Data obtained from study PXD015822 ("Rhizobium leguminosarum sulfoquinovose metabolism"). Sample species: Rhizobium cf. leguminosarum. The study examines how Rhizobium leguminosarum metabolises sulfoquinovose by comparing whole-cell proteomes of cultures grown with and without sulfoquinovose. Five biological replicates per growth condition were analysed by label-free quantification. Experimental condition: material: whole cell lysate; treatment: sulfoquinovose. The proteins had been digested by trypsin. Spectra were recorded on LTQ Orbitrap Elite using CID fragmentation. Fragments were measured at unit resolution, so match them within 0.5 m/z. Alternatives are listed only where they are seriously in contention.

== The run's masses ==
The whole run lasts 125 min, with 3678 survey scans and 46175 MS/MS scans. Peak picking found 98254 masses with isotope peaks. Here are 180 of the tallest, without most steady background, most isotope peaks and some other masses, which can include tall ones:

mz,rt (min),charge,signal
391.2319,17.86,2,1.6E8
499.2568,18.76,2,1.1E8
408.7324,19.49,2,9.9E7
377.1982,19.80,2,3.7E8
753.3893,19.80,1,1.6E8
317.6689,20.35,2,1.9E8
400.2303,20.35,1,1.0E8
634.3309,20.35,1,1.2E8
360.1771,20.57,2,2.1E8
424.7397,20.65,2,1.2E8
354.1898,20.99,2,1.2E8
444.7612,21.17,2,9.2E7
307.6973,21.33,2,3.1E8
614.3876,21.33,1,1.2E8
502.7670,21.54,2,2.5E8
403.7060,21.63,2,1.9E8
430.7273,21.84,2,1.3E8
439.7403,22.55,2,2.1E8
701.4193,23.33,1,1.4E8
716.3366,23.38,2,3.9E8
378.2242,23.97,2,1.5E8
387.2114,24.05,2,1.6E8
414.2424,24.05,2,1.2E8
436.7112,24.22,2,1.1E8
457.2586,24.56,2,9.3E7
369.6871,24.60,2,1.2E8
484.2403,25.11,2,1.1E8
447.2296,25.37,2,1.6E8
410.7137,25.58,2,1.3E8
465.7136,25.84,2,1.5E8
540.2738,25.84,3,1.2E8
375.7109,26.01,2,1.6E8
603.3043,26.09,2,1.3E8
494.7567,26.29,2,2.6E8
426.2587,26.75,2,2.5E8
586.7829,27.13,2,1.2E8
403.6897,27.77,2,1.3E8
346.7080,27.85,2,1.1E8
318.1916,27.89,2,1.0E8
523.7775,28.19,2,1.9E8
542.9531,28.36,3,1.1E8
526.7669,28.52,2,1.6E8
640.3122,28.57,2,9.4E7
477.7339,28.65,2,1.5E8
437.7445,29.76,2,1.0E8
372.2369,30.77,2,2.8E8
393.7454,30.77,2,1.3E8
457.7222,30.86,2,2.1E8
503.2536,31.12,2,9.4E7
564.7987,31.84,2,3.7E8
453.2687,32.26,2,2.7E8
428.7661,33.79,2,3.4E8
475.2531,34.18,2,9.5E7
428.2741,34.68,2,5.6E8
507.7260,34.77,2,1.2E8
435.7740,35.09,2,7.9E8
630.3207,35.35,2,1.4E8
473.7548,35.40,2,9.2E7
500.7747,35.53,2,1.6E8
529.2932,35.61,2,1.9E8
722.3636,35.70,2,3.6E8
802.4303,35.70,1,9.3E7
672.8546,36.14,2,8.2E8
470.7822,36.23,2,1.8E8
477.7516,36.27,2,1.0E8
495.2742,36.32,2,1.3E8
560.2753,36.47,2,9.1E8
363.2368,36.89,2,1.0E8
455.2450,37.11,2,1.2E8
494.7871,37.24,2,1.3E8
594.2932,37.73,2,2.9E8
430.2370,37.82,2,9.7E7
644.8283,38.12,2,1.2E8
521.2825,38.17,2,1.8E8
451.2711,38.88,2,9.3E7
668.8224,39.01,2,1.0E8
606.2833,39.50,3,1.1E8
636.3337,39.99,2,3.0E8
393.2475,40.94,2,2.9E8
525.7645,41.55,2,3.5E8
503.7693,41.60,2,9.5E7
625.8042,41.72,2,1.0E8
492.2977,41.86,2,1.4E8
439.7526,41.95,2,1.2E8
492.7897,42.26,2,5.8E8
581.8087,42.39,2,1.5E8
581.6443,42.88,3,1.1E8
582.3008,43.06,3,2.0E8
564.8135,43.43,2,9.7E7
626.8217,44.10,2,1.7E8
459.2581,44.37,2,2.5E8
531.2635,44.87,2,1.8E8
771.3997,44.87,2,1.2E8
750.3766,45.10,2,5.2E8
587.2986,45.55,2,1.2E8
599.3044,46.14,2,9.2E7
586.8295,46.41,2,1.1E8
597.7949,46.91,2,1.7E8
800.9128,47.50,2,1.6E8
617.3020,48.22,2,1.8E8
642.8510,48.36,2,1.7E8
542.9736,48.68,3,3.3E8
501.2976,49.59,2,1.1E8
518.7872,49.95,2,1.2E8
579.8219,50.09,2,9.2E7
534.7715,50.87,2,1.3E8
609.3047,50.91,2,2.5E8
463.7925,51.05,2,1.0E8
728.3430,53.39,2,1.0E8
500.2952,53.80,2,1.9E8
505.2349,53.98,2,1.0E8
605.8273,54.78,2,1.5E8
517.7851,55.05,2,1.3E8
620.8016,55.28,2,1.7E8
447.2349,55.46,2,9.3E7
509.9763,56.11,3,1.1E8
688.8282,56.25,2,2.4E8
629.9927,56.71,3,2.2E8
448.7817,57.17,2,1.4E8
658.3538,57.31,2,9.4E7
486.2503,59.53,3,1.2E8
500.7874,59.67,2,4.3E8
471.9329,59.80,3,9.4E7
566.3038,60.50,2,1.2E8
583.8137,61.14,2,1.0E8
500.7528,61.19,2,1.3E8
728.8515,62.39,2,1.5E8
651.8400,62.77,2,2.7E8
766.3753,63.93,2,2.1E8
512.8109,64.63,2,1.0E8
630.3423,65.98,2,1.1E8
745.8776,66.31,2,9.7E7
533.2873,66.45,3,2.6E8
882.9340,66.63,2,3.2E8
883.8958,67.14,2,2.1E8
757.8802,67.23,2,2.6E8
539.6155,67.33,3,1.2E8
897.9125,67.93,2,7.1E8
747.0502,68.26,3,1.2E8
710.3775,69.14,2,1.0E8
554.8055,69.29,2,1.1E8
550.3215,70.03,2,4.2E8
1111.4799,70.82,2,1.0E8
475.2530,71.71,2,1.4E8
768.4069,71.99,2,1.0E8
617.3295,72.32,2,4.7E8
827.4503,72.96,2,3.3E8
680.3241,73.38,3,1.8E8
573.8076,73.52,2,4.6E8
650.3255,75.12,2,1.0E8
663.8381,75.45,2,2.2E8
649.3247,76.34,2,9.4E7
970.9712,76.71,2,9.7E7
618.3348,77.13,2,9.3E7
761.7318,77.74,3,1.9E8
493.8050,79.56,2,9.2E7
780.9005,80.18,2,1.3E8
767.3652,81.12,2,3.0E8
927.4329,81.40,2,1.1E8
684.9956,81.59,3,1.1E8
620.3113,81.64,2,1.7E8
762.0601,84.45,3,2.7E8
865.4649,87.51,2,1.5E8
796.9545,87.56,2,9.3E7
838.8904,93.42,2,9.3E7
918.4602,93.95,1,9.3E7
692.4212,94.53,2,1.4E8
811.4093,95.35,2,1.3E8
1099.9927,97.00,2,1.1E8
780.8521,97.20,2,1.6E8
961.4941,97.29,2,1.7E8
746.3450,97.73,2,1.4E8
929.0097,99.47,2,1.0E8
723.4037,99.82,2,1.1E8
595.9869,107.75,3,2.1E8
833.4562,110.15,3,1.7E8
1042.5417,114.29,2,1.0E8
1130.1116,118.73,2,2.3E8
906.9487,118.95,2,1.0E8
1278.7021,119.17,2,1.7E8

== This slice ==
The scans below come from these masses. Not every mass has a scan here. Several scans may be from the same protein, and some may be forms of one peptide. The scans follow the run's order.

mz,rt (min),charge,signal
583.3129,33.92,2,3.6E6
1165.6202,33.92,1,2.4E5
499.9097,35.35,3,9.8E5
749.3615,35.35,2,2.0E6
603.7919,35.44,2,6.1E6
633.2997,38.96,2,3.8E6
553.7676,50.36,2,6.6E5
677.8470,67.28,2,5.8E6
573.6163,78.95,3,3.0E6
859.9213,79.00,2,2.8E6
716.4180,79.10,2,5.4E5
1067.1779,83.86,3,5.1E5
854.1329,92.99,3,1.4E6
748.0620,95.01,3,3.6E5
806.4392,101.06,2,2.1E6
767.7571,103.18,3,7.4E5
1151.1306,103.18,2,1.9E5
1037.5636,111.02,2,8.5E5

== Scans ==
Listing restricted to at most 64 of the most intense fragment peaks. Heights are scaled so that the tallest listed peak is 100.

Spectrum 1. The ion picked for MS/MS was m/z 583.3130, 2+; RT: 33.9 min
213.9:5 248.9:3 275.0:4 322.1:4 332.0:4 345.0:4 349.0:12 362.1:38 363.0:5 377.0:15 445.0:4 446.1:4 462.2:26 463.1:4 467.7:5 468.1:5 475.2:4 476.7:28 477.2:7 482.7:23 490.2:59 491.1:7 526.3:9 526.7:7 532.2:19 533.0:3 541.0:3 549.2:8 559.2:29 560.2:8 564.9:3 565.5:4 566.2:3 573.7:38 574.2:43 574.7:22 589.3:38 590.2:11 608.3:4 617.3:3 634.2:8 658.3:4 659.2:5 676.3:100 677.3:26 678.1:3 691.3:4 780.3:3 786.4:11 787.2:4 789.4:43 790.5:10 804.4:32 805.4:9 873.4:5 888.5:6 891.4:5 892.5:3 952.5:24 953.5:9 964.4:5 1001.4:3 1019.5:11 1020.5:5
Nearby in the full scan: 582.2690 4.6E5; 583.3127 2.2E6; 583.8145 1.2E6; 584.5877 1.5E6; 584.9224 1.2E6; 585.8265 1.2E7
Assignments:
y2 +QK	275.0
y3 +S	362.1
y4 +I	475.2
y5 +G	532.2
y6 +G	589.3
y7 +S	676.3
y8 +L	789.4
y9 +Y	952.5
y9++	476.7
y10++ +V	526.3
b3 +GGV	213.9
b4 +Y	377.0
b5 +L	490.2
b7 +SG	634.2
b8 +G	691.3
b9 +I	804.4
b10 +S	891.4
b11 +Q	1019.5
y7-H2O	658.3
y7-NH3	659.2
b6-H2O	559.2
b9-H2O	786.4
b10-H2O	873.4
b11-H2O	1001.4
a5	462.2
parent-H2O++	574.2
y3 iso1	363.0
b5 iso1	491.1
y5 iso1	533.0
b6-H2O iso1	560.2
y6 iso1	590.2
y7 iso1	677.3
b9-H2O iso1	787.2
y8 iso1	790.5
b9 iso1	805.4
b10 iso1	892.5
y9 iso1	953.5
b11 iso1	1020.5
Proposed sequence: GGVYLSGGISQK, 99%
Protein: Glucokinase (glk, A0A179BSV9, Rhizobium leguminosarum)

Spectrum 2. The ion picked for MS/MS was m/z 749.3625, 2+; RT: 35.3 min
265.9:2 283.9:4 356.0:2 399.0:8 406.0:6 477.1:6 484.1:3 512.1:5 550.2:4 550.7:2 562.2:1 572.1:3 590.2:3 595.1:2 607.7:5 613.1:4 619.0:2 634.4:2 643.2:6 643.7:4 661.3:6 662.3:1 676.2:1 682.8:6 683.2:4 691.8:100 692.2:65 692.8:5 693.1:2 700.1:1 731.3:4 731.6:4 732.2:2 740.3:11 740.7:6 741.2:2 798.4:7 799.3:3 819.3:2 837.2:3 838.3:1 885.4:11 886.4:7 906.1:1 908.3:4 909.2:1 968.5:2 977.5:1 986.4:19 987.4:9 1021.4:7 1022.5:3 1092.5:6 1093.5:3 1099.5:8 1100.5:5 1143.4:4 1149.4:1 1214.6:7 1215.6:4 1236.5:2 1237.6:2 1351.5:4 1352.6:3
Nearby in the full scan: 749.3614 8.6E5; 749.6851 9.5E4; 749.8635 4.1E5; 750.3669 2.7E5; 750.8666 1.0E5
Assignments:
y4	406.0
y5 +A	477.1
y6 +L	590.2
y7 +A	661.3
y8 +H	798.4
y9 +S	885.4
y10 +T	986.4
y11 +I	1099.5
y11++	550.2
y12 +D	1214.6
y12++	607.7
y14++ +PA	691.8
b3 +DPA	283.9
b4 +D	399.0
b5 +I	512.1
b6 +T	613.1
b8 +SH	837.2
b9 +A	908.3
b10 +L	1021.4
b11 +A	1092.5
b12 +G	1149.4
b13 +S	1236.5
b14 +D	1351.5
b8-H2O	819.3
a5	484.1
parent-H2O++	740.3
y7 iso1	662.3
y8 iso1	799.3
b8 iso1	838.3
y9 iso1	886.4
b9 iso1	909.2
y10 iso1	987.4
b10 iso1	1022.5
b11 iso1	1093.5
y11 iso1	1100.5
y12 iso1	1215.6
b13 iso1	1237.6
b14 iso1	1352.6
Proposed sequence: DPADITSHALAGSDK, 99%
Protein: Glucokinase (glk, A0A179BSV9, Rhizobium leguminosarum)

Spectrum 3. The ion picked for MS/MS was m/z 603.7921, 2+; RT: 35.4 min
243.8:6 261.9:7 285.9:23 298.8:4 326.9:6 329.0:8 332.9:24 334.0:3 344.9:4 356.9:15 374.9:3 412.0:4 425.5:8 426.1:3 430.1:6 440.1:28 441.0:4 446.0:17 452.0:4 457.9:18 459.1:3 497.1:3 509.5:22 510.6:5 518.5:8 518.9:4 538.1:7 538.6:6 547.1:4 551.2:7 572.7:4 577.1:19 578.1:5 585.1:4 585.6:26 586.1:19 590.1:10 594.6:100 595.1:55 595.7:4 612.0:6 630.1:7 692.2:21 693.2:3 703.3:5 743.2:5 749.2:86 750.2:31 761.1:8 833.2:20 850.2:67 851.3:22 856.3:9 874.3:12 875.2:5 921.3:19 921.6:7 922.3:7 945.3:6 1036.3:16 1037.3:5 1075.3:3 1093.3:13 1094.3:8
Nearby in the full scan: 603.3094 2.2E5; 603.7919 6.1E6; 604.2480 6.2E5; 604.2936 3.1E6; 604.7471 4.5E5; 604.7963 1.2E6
Assignments:
y2 +SR	261.9
y3 +A	332.9
y4 +I	446.0
y5 +M	577.1
y6 +D	692.2
y7 +G	749.2
y8 +T	850.2
y8++	425.5
y9 +A	921.3
y10 +D	1036.3
y10++	518.5
y11 +G	1093.3
y11++	547.1
b3 +IGD	285.9
b4 +A	356.9
b5 +T	457.9
b7 +GD	630.1
b8 +M	761.1
b9 +I	874.3
b10 +A	945.3
y8-NH3	833.2
y10-H2O++	509.5
y11-H2O	1075.3
b5-H2O	440.1
b6-H2O	497.1
b7-H2O	612.0
b8-H2O	743.2
b9-H2O	856.3
a4	329.0
a5	430.1
parent-H2O++	594.6
b5 iso1	459.1
y5 iso1	578.1
y6 iso1	693.2
y7 iso1	750.2
y8 iso1	851.3
b9 iso1	875.2
y10 iso1	1037.3
y11 iso1	1094.3
Proposed sequence: IGDATGDMIASR, 99%
Protein: Glucokinase (glk, A0A179BSV9, Rhizobium leguminosarum)

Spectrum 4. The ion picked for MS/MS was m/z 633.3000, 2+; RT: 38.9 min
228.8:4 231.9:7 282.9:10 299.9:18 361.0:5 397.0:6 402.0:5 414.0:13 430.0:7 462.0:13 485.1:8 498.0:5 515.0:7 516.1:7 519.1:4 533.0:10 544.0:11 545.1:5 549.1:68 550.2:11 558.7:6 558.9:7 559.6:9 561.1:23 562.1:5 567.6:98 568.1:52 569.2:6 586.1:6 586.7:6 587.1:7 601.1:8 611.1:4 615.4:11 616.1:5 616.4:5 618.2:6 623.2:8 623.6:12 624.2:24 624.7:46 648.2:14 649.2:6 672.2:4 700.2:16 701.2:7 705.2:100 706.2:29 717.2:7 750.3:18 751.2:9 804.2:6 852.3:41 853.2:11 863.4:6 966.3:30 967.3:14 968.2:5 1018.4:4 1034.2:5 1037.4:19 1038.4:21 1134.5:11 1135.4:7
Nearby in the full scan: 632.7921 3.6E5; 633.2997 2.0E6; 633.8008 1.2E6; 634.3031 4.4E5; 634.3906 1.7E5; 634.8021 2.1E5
Assignments:
y2 +GR	231.9
y3 +E	361.0
y4 +T	462.0
y5 +S	549.1
y6 +V	648.2
y7 +G	705.2
y8 +F	852.3
y9 +N	966.3
y10 +A	1037.4
y10++	519.1
y11 +P	1134.5
y11++	567.6
b2 +MP	228.8
b3 +A	299.9
b4 +N	414.0
b5 +F	561.1
b6 +G	618.2
b7 +V	717.2
b8 +S	804.2
b10 +TE	1034.2
b4-NH3	397.0
b5-NH3	544.0
b6-NH3	601.1
b7-NH3	700.2
a5	533.0
parent-H2O++	624.2
b5-NH3 iso1	545.1
y5 iso1	550.2
b5 iso1	562.1
y6 iso1	649.2
b7-NH3 iso1	701.2
y7 iso1	706.2
y8 iso1	853.2
y9 iso1	967.3
y11 iso1	1135.4
Proposed sequence: MPANFGVSTEGR, 99%
Protein: Glucokinase (glk, A0A179BSV9, Rhizobium leguminosarum)

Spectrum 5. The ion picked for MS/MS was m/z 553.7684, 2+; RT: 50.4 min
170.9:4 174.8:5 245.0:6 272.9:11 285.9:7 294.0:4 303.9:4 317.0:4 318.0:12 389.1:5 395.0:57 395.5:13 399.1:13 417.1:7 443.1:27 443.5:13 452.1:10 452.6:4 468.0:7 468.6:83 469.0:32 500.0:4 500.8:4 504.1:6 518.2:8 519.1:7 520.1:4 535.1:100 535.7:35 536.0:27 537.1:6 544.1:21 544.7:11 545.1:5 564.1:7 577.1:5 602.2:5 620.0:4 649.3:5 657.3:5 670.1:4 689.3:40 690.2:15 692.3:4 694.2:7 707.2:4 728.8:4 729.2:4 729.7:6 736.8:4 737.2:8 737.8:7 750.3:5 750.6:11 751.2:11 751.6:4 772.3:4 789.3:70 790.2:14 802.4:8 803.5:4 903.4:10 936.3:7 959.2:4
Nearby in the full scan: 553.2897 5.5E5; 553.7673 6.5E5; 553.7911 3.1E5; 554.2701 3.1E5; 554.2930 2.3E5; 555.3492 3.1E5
Assignments: no assignments
Proposed sequence: unknown

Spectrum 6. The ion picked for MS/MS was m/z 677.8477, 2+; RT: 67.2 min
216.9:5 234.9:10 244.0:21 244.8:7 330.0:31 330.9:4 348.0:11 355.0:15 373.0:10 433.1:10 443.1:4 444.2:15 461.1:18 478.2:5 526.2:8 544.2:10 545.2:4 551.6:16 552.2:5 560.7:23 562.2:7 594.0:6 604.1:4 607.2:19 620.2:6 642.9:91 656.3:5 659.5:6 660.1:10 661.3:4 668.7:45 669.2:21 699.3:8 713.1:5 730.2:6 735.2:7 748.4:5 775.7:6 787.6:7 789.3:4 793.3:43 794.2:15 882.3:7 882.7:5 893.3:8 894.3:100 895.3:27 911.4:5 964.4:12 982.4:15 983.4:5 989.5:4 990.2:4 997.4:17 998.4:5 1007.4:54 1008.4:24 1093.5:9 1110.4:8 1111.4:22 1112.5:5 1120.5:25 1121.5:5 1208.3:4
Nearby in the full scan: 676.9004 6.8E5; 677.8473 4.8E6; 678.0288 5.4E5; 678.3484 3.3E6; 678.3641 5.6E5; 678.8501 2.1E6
Assignments:
y2 +PK	244.0
y3 +E	373.0
y4 +A	444.2
y5 +Y	607.2
y7 +DA	793.3
y8 +T	894.3
y9 +L	1007.4
y10 +I	1120.5
y10++	560.7
b2 +FS	234.9
b3 +I	348.0
b4 +L	461.1
b5 +T	562.2
b8 +DAY	911.4
b9 +A	982.4
b10 +E	1111.4
y3-H2O	355.0
y9-H2O	989.5
y10-H2O++	551.6
b2-H2O	216.9
b3-H2O	330.0
b4-H2O	443.1
b5-H2O	544.2
b7-H2O	730.2
b8-H2O	893.3
b9-H2O	964.4
b10-H2O	1093.5
a4	433.1
parent-H2O++	668.7
b5-H2O iso1	545.2
y7 iso1	794.2
y8 iso1	895.3
b9 iso1	983.4
y9 iso1	1008.4
b10 iso1	1112.5
y10 iso1	1121.5
Proposed sequence: FSILTDAYAEPK, 99%
Protein: Glucokinase (glk, A0A179BSV9, Rhizobium leguminosarum)

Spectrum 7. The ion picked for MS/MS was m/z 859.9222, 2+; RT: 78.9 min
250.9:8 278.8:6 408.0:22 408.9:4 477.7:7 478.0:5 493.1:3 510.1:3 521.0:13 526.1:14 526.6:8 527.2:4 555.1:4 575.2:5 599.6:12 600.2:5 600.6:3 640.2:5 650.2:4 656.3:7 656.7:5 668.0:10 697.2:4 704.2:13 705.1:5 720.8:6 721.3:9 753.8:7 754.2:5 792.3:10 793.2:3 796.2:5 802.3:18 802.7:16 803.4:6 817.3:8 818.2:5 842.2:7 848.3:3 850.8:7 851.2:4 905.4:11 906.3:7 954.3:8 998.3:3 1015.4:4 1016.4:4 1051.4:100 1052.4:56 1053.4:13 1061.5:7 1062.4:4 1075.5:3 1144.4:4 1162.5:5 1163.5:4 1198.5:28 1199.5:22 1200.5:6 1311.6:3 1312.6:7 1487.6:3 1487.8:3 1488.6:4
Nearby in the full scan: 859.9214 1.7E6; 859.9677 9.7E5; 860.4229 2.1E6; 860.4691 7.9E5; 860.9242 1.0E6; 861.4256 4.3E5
Assignments:
y5	575.2
y6 +E	704.2
y7 +I	817.3
y8 +H	954.3
y8++	477.7
y9 +P	1051.4
y9++	526.1
y10 +F	1198.5
y10++	599.6
y11 +I	1311.6
y11++	656.3
y12++ +E	721.3
y13++ +Y	802.3
b2 +DY	278.8
b3 +E	408.0
b4 +I	521.0
b5 +F	668.0
b8 +PHI	1015.4
b9 +E	1144.4
b12 +TIE	1487.6
b5-H2O	650.2
a2	250.9
a4	493.1
a5	640.2
parent-H2O++	850.8
b3 iso1	408.9
y6 iso1	705.1
y7 iso1	818.2
y9 iso1	1052.4
y10 iso1	1199.5
Proposed sequence: DYEIFPHIETIEGR, 99%
Protein: Glucokinase (glk, A0A179BSV9, Rhizobium leguminosarum)

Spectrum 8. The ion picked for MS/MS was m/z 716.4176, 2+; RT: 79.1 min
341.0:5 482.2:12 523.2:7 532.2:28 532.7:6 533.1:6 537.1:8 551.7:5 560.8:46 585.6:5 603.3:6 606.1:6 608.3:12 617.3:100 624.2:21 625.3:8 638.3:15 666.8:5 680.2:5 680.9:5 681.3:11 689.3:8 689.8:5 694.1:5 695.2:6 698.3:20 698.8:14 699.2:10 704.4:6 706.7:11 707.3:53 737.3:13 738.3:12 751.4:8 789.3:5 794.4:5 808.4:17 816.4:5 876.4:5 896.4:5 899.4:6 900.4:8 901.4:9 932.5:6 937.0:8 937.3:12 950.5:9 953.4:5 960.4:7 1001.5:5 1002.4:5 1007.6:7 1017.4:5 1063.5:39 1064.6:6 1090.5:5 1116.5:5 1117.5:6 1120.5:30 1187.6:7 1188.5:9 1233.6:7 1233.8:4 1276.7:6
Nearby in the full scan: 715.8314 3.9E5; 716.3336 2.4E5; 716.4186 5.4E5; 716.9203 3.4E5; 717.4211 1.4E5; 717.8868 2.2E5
Assignments:
y5	482.2
y7 +GV	638.3
y8 +L	751.4
y9 +G	808.4
y12 +PGT	1063.5
y12++	532.2
y13 +G	1120.5
y13++	560.8
y14 +L	1233.6
y14++	617.3
y15++ +V	666.8
b6	523.2
b7 +T	624.2
b8 +G	681.3
b9 +L	794.4
b11 +GV	950.5
b12 +G	1007.6
b15 +GLV	1276.7
y14-H2O++	608.3
b11-H2O	932.5
parent-H2O++	707.3
b7 iso1	625.3
Proposed sequence: VVLGPGTGLGVGGLVH, 99%
Protein: Glucokinase (glk, A0A179BSV9, Rhizobium leguminosarum)

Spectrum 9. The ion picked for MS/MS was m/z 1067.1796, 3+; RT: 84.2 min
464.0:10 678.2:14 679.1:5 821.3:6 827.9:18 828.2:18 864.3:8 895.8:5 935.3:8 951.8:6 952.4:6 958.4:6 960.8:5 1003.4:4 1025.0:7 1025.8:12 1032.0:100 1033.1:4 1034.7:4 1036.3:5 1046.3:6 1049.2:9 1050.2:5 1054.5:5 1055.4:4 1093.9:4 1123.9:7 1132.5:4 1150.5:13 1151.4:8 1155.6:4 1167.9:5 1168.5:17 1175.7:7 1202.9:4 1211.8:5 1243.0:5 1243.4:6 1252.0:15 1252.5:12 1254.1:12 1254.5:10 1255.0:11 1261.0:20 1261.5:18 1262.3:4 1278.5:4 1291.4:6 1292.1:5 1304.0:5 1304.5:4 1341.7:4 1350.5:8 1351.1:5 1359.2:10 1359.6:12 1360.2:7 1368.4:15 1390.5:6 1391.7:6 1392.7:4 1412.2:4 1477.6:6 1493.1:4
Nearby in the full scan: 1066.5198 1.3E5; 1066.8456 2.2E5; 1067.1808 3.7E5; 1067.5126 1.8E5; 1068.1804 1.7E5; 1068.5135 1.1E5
Assignments: no assignments
Proposed sequence: unidentified

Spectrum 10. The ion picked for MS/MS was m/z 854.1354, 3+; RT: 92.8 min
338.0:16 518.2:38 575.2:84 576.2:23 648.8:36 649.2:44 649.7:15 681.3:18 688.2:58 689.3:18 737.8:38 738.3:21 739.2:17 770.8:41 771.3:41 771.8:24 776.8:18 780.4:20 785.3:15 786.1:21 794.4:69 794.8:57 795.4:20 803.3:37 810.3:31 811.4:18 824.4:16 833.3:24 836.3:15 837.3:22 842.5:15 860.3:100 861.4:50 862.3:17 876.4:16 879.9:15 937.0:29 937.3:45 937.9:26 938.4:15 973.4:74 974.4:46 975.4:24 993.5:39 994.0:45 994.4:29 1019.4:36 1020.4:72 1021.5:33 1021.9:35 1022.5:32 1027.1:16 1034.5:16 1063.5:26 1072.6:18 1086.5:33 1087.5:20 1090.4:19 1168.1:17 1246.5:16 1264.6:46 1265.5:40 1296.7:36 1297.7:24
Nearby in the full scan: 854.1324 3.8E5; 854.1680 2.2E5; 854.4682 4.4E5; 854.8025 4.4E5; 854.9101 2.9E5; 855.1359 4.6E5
Assignments:
y5	518.2
y6 +G	575.2
y7 +I	688.2
y8 +D	803.3
y9 +G	860.3
y10 +I	973.4
y11 +L	1086.5
y13 +PI	1296.7
y13++	649.2
y15++ +PF	770.8
y17++ +PL	876.4
y23++	1168.1
b8	810.3
b10 +PL	1020.4
b12 +PF	1264.6
b13++ +P	681.3
b14++ +I	737.8
b15++ +L	794.4
b17++ +IG	879.9
b18++ +D	937.3
b19++ +I	994.0
b20++ +G	1021.9
y8-H2O or b15-H2O++	785.3
y6 iso1	576.2
y7 iso1	689.3
b8 iso1	811.4
y9 iso1	861.4
y10 iso1	974.4
b10 iso1	1021.5
y11 iso1	1087.5
b12 iso1	1265.5
y13 iso1	1297.7
Proposed sequence: PKPNNSTAPLPFPILIGDIGGTNAR, 99%
Protein: Glucokinase (glk, A0A179BSV9, Rhizobium leguminosarum)

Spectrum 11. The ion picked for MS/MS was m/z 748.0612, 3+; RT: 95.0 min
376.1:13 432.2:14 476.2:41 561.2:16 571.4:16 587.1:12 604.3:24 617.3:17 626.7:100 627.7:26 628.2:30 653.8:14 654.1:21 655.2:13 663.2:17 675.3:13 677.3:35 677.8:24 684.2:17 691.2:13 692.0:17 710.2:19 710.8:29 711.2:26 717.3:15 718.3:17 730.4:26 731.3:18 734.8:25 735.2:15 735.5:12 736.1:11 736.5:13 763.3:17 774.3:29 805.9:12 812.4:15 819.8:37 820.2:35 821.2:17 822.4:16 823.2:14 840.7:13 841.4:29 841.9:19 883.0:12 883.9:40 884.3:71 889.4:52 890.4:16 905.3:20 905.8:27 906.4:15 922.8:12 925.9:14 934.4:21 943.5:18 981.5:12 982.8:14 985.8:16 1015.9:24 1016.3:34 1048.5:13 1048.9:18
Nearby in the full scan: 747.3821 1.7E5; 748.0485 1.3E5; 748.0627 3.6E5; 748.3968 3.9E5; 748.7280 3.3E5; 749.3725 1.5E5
Assignments:
y4	476.2
y5 +Q	604.3
y6 +I	717.3
y7 +G	774.3
y8 +D	889.4
b9	981.5
b10++ +C[Carbamidomethyl]	571.4
b12++ +IV	677.3
b13++ +D	734.8
b14++ +G	763.3
b15++ +I	819.8
b16++ +Q	884.3
b19++ +PTM	1048.5
y8 iso1	890.4
Proposed sequence: GLVNLYHAIC[Carbamidomethyl]IVDGIQPTMK, 99%
Protein: Glucokinase (glk, A0A179BSV9, Rhizobium leguminosarum)

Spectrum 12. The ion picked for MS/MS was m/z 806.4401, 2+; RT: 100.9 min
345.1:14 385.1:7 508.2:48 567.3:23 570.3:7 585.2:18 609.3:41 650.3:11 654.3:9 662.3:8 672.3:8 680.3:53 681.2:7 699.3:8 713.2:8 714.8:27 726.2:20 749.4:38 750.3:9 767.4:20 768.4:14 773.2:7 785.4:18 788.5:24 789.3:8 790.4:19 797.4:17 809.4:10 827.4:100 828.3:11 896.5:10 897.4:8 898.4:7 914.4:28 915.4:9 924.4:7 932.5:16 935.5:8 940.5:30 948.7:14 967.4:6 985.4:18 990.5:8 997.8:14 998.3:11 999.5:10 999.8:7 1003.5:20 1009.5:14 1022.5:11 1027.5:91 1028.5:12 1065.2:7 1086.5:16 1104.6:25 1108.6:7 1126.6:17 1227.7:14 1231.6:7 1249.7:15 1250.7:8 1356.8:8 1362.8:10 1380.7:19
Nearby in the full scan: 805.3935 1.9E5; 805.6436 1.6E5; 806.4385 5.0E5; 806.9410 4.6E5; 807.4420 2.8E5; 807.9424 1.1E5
Assignments:
y3 +LGR	345.1
y4 +Y	508.2
y5 +T	609.3
y6 +A	680.3
y7 +F	827.4
y8 +L	940.5
y9 +S	1027.5
y10 +V	1126.6
y11 +T	1227.7
y12 +E	1356.8
b4	385.1
b6 +TV	585.2
b7 +S	672.3
b8 +L	785.4
b9 +F	932.5
b10 +A	1003.5
b11 +T	1104.6
b13 +YL	1380.7
y6-H2O	662.3
y7-H2O	809.4
y9-H2O	1009.5
y10-H2O	1108.6
b6-H2O	567.3
b7-H2O	654.3
b8-H2O	767.4
b9-H2O	914.4
b11-H2O	1086.5
b12-H2O	1249.7
b13-H2O	1362.8
parent-H2O++	797.4
y6 iso1	681.2
y7 iso1	828.3
b9-H2O iso1	915.4
y9 iso1	1028.5
b12-H2O iso1	1250.7
Proposed sequence: AAIETVSLFATYLGR, 99%
Protein: Glucokinase (glk, A0A179BSV9, Rhizobium leguminosarum)

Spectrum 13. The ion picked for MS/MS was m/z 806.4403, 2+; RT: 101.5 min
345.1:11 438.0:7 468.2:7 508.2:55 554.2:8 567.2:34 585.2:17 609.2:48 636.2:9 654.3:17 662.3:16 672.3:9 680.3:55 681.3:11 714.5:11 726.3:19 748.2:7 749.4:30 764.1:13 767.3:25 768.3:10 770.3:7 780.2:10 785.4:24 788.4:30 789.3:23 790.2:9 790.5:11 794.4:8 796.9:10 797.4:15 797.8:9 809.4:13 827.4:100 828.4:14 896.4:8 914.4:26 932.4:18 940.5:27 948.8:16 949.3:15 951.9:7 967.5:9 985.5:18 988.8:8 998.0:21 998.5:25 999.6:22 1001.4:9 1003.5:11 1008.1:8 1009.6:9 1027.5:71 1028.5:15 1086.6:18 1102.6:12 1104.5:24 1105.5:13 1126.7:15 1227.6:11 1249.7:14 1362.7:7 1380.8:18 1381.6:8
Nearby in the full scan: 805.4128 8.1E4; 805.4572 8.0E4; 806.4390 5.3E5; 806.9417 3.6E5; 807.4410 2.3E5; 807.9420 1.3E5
The same precursor as scan 12. The peaks in common include scan 12's y4, y5, y6, y7, y8, y9, y10 and y11.
Assignments:
y3 +LGR	345.1
y4 +Y	508.2
y5 +T	609.2
y6 +A	680.3
y7 +F	827.4
y8 +L	940.5
y9 +S	1027.5
y10 +V	1126.7
y11 +T	1227.6
b6	585.2
b7 +S	672.3
b8 +L	785.4
b9 +F	932.4
b10 +A	1003.5
b11 +T	1104.5
b13 +YL	1380.8
y6-H2O	662.3
y7-H2O	809.4
b5-H2O	468.2
b6-H2O	567.2
b7-H2O	654.3
b8-H2O	767.3
b9-H2O	914.4
b10-H2O	985.5
b11-H2O	1086.6
b13-H2O	1362.7
parent-H2O++	797.4
y6 iso1	681.3
b8-H2O iso1	768.3
y7 iso1	828.4
y9 iso1	1028.5
b11 iso1	1105.5
b13 iso1	1381.6
Proposed sequence: AAIETVSLFATYLGR, 99%
Protein: Glucokinase (glk, A0A179BSV9, Rhizobium leguminosarum)

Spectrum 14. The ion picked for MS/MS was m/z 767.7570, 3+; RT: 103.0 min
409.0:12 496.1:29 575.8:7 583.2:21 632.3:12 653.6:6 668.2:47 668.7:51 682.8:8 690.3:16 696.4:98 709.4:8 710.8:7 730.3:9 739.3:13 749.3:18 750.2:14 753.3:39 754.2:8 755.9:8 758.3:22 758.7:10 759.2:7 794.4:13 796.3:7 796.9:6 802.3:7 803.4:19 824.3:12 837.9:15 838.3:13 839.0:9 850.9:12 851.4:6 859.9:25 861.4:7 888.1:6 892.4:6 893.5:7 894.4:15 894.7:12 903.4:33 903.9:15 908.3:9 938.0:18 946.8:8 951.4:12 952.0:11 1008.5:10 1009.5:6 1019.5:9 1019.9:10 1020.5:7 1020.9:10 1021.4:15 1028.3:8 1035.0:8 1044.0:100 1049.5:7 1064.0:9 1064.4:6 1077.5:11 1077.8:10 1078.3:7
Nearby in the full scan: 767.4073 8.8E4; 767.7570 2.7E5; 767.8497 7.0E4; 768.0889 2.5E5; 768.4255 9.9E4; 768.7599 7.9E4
Assignments:
y3 +YAR	409.0
y4 +S	496.1
y5 +S	583.2
y6 +L	696.4
y7 +G	753.3
y8 +A	824.3
y10 +AL	1008.5
y20++	1044.0
b13++	682.8
b14++ +L	739.3
b16++ +AG	803.4
b17++ +L	859.9
b18++ +S	903.4
b21++ +SYA	1064.0
b14-H2O++	730.3
b16-H2O++	794.4
b17-H2O++	850.9
b18-H2O++	894.4
b19-H2O++	938.0
b20-H2O++	1019.5
y7 iso1	754.2
y10 iso1	1009.5
Proposed sequence: TIPTYVVTHPLAALAGLSSYAR, 99%
Protein: Glucokinase (glk, A0A179BSV9, Rhizobium leguminosarum)

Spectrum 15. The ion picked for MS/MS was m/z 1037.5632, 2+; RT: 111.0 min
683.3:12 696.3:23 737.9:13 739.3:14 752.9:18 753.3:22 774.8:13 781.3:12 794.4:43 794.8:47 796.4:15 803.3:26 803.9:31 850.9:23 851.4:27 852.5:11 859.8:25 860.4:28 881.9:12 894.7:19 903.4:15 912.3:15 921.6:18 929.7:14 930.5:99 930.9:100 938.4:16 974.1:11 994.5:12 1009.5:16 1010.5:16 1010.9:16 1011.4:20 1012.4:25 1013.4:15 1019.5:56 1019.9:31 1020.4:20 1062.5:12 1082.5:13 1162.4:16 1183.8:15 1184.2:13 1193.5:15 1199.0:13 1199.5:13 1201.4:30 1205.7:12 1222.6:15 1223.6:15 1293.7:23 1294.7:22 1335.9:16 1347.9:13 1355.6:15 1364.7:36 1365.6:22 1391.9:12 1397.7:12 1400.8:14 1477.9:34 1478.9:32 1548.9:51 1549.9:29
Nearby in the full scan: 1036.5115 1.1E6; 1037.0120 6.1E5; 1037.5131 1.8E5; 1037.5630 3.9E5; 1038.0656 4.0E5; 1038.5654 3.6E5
Assignments:
y8	781.3
y11 +PLA	1062.5
y12 +H	1199.5
y17++	881.9
y18++ +P	930.9
b9	1012.4
b11 +PL	1222.6
b12 +A	1293.7
b13 +A	1364.7
b14 +L	1477.9
b15 +A	1548.9
b9-H2O	994.5
b9 iso1	1013.4
b12 iso1	1294.7
b13 iso1	1365.6
b14 iso1	1478.9
b15 iso1	1549.9
Proposed sequence: TIPTYVVTHPLAALAGLSSY, 99%
Protein: Glucokinase (glk, A0A179BSV9, Rhizobium leguminosarum)

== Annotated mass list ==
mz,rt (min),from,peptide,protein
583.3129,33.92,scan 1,GGVYLSGGISQK,glk
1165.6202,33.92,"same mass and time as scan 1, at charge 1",GGVYLSGGISQK,glk
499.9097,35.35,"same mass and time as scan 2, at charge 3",DPADITSHALAGSDK,glk
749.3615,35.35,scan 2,DPADITSHALAGSDK,glk
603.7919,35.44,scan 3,IGDATGDMIASR,glk
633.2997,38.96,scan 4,MPANFGVSTEGR,glk
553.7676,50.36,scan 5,unknown,-
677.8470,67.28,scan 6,FSILTDAYAEPK,glk
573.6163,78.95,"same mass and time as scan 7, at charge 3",DYEIFPHIETIEGR,glk
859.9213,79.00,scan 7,DYEIFPHIETIEGR,glk
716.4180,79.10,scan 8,VVLGPGTGLGVGGLVH,glk
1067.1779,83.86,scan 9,unknown,-
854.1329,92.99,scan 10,PKPNNSTAPLPFPILIGDIGGTNAR,glk
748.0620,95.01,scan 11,GLVNLYHAIC[Carbamidomethyl]IVDGIQPTMK,glk
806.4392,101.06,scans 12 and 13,AAIETVSLFATYLGR,glk
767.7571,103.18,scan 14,TIPTYVVTHPLAALAGLSSYAR,glk
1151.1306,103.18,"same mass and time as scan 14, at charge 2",TIPTYVVTHPLAALAGLSSYAR,glk
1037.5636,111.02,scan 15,TIPTYVVTHPLAALAGLSSY,glk

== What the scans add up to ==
- Scans 1, 2, 3, 4, 6, 7, 8, 10, 11, 12, 13, 14 and 15: 12 peptides of Glucokinase (glk, A0A179BSV9, Rhizobium leguminosarum). These scans cover residues 2-38, 130-157, 181-194, 205-254, 267-278 and 304-337 of its 341 residues.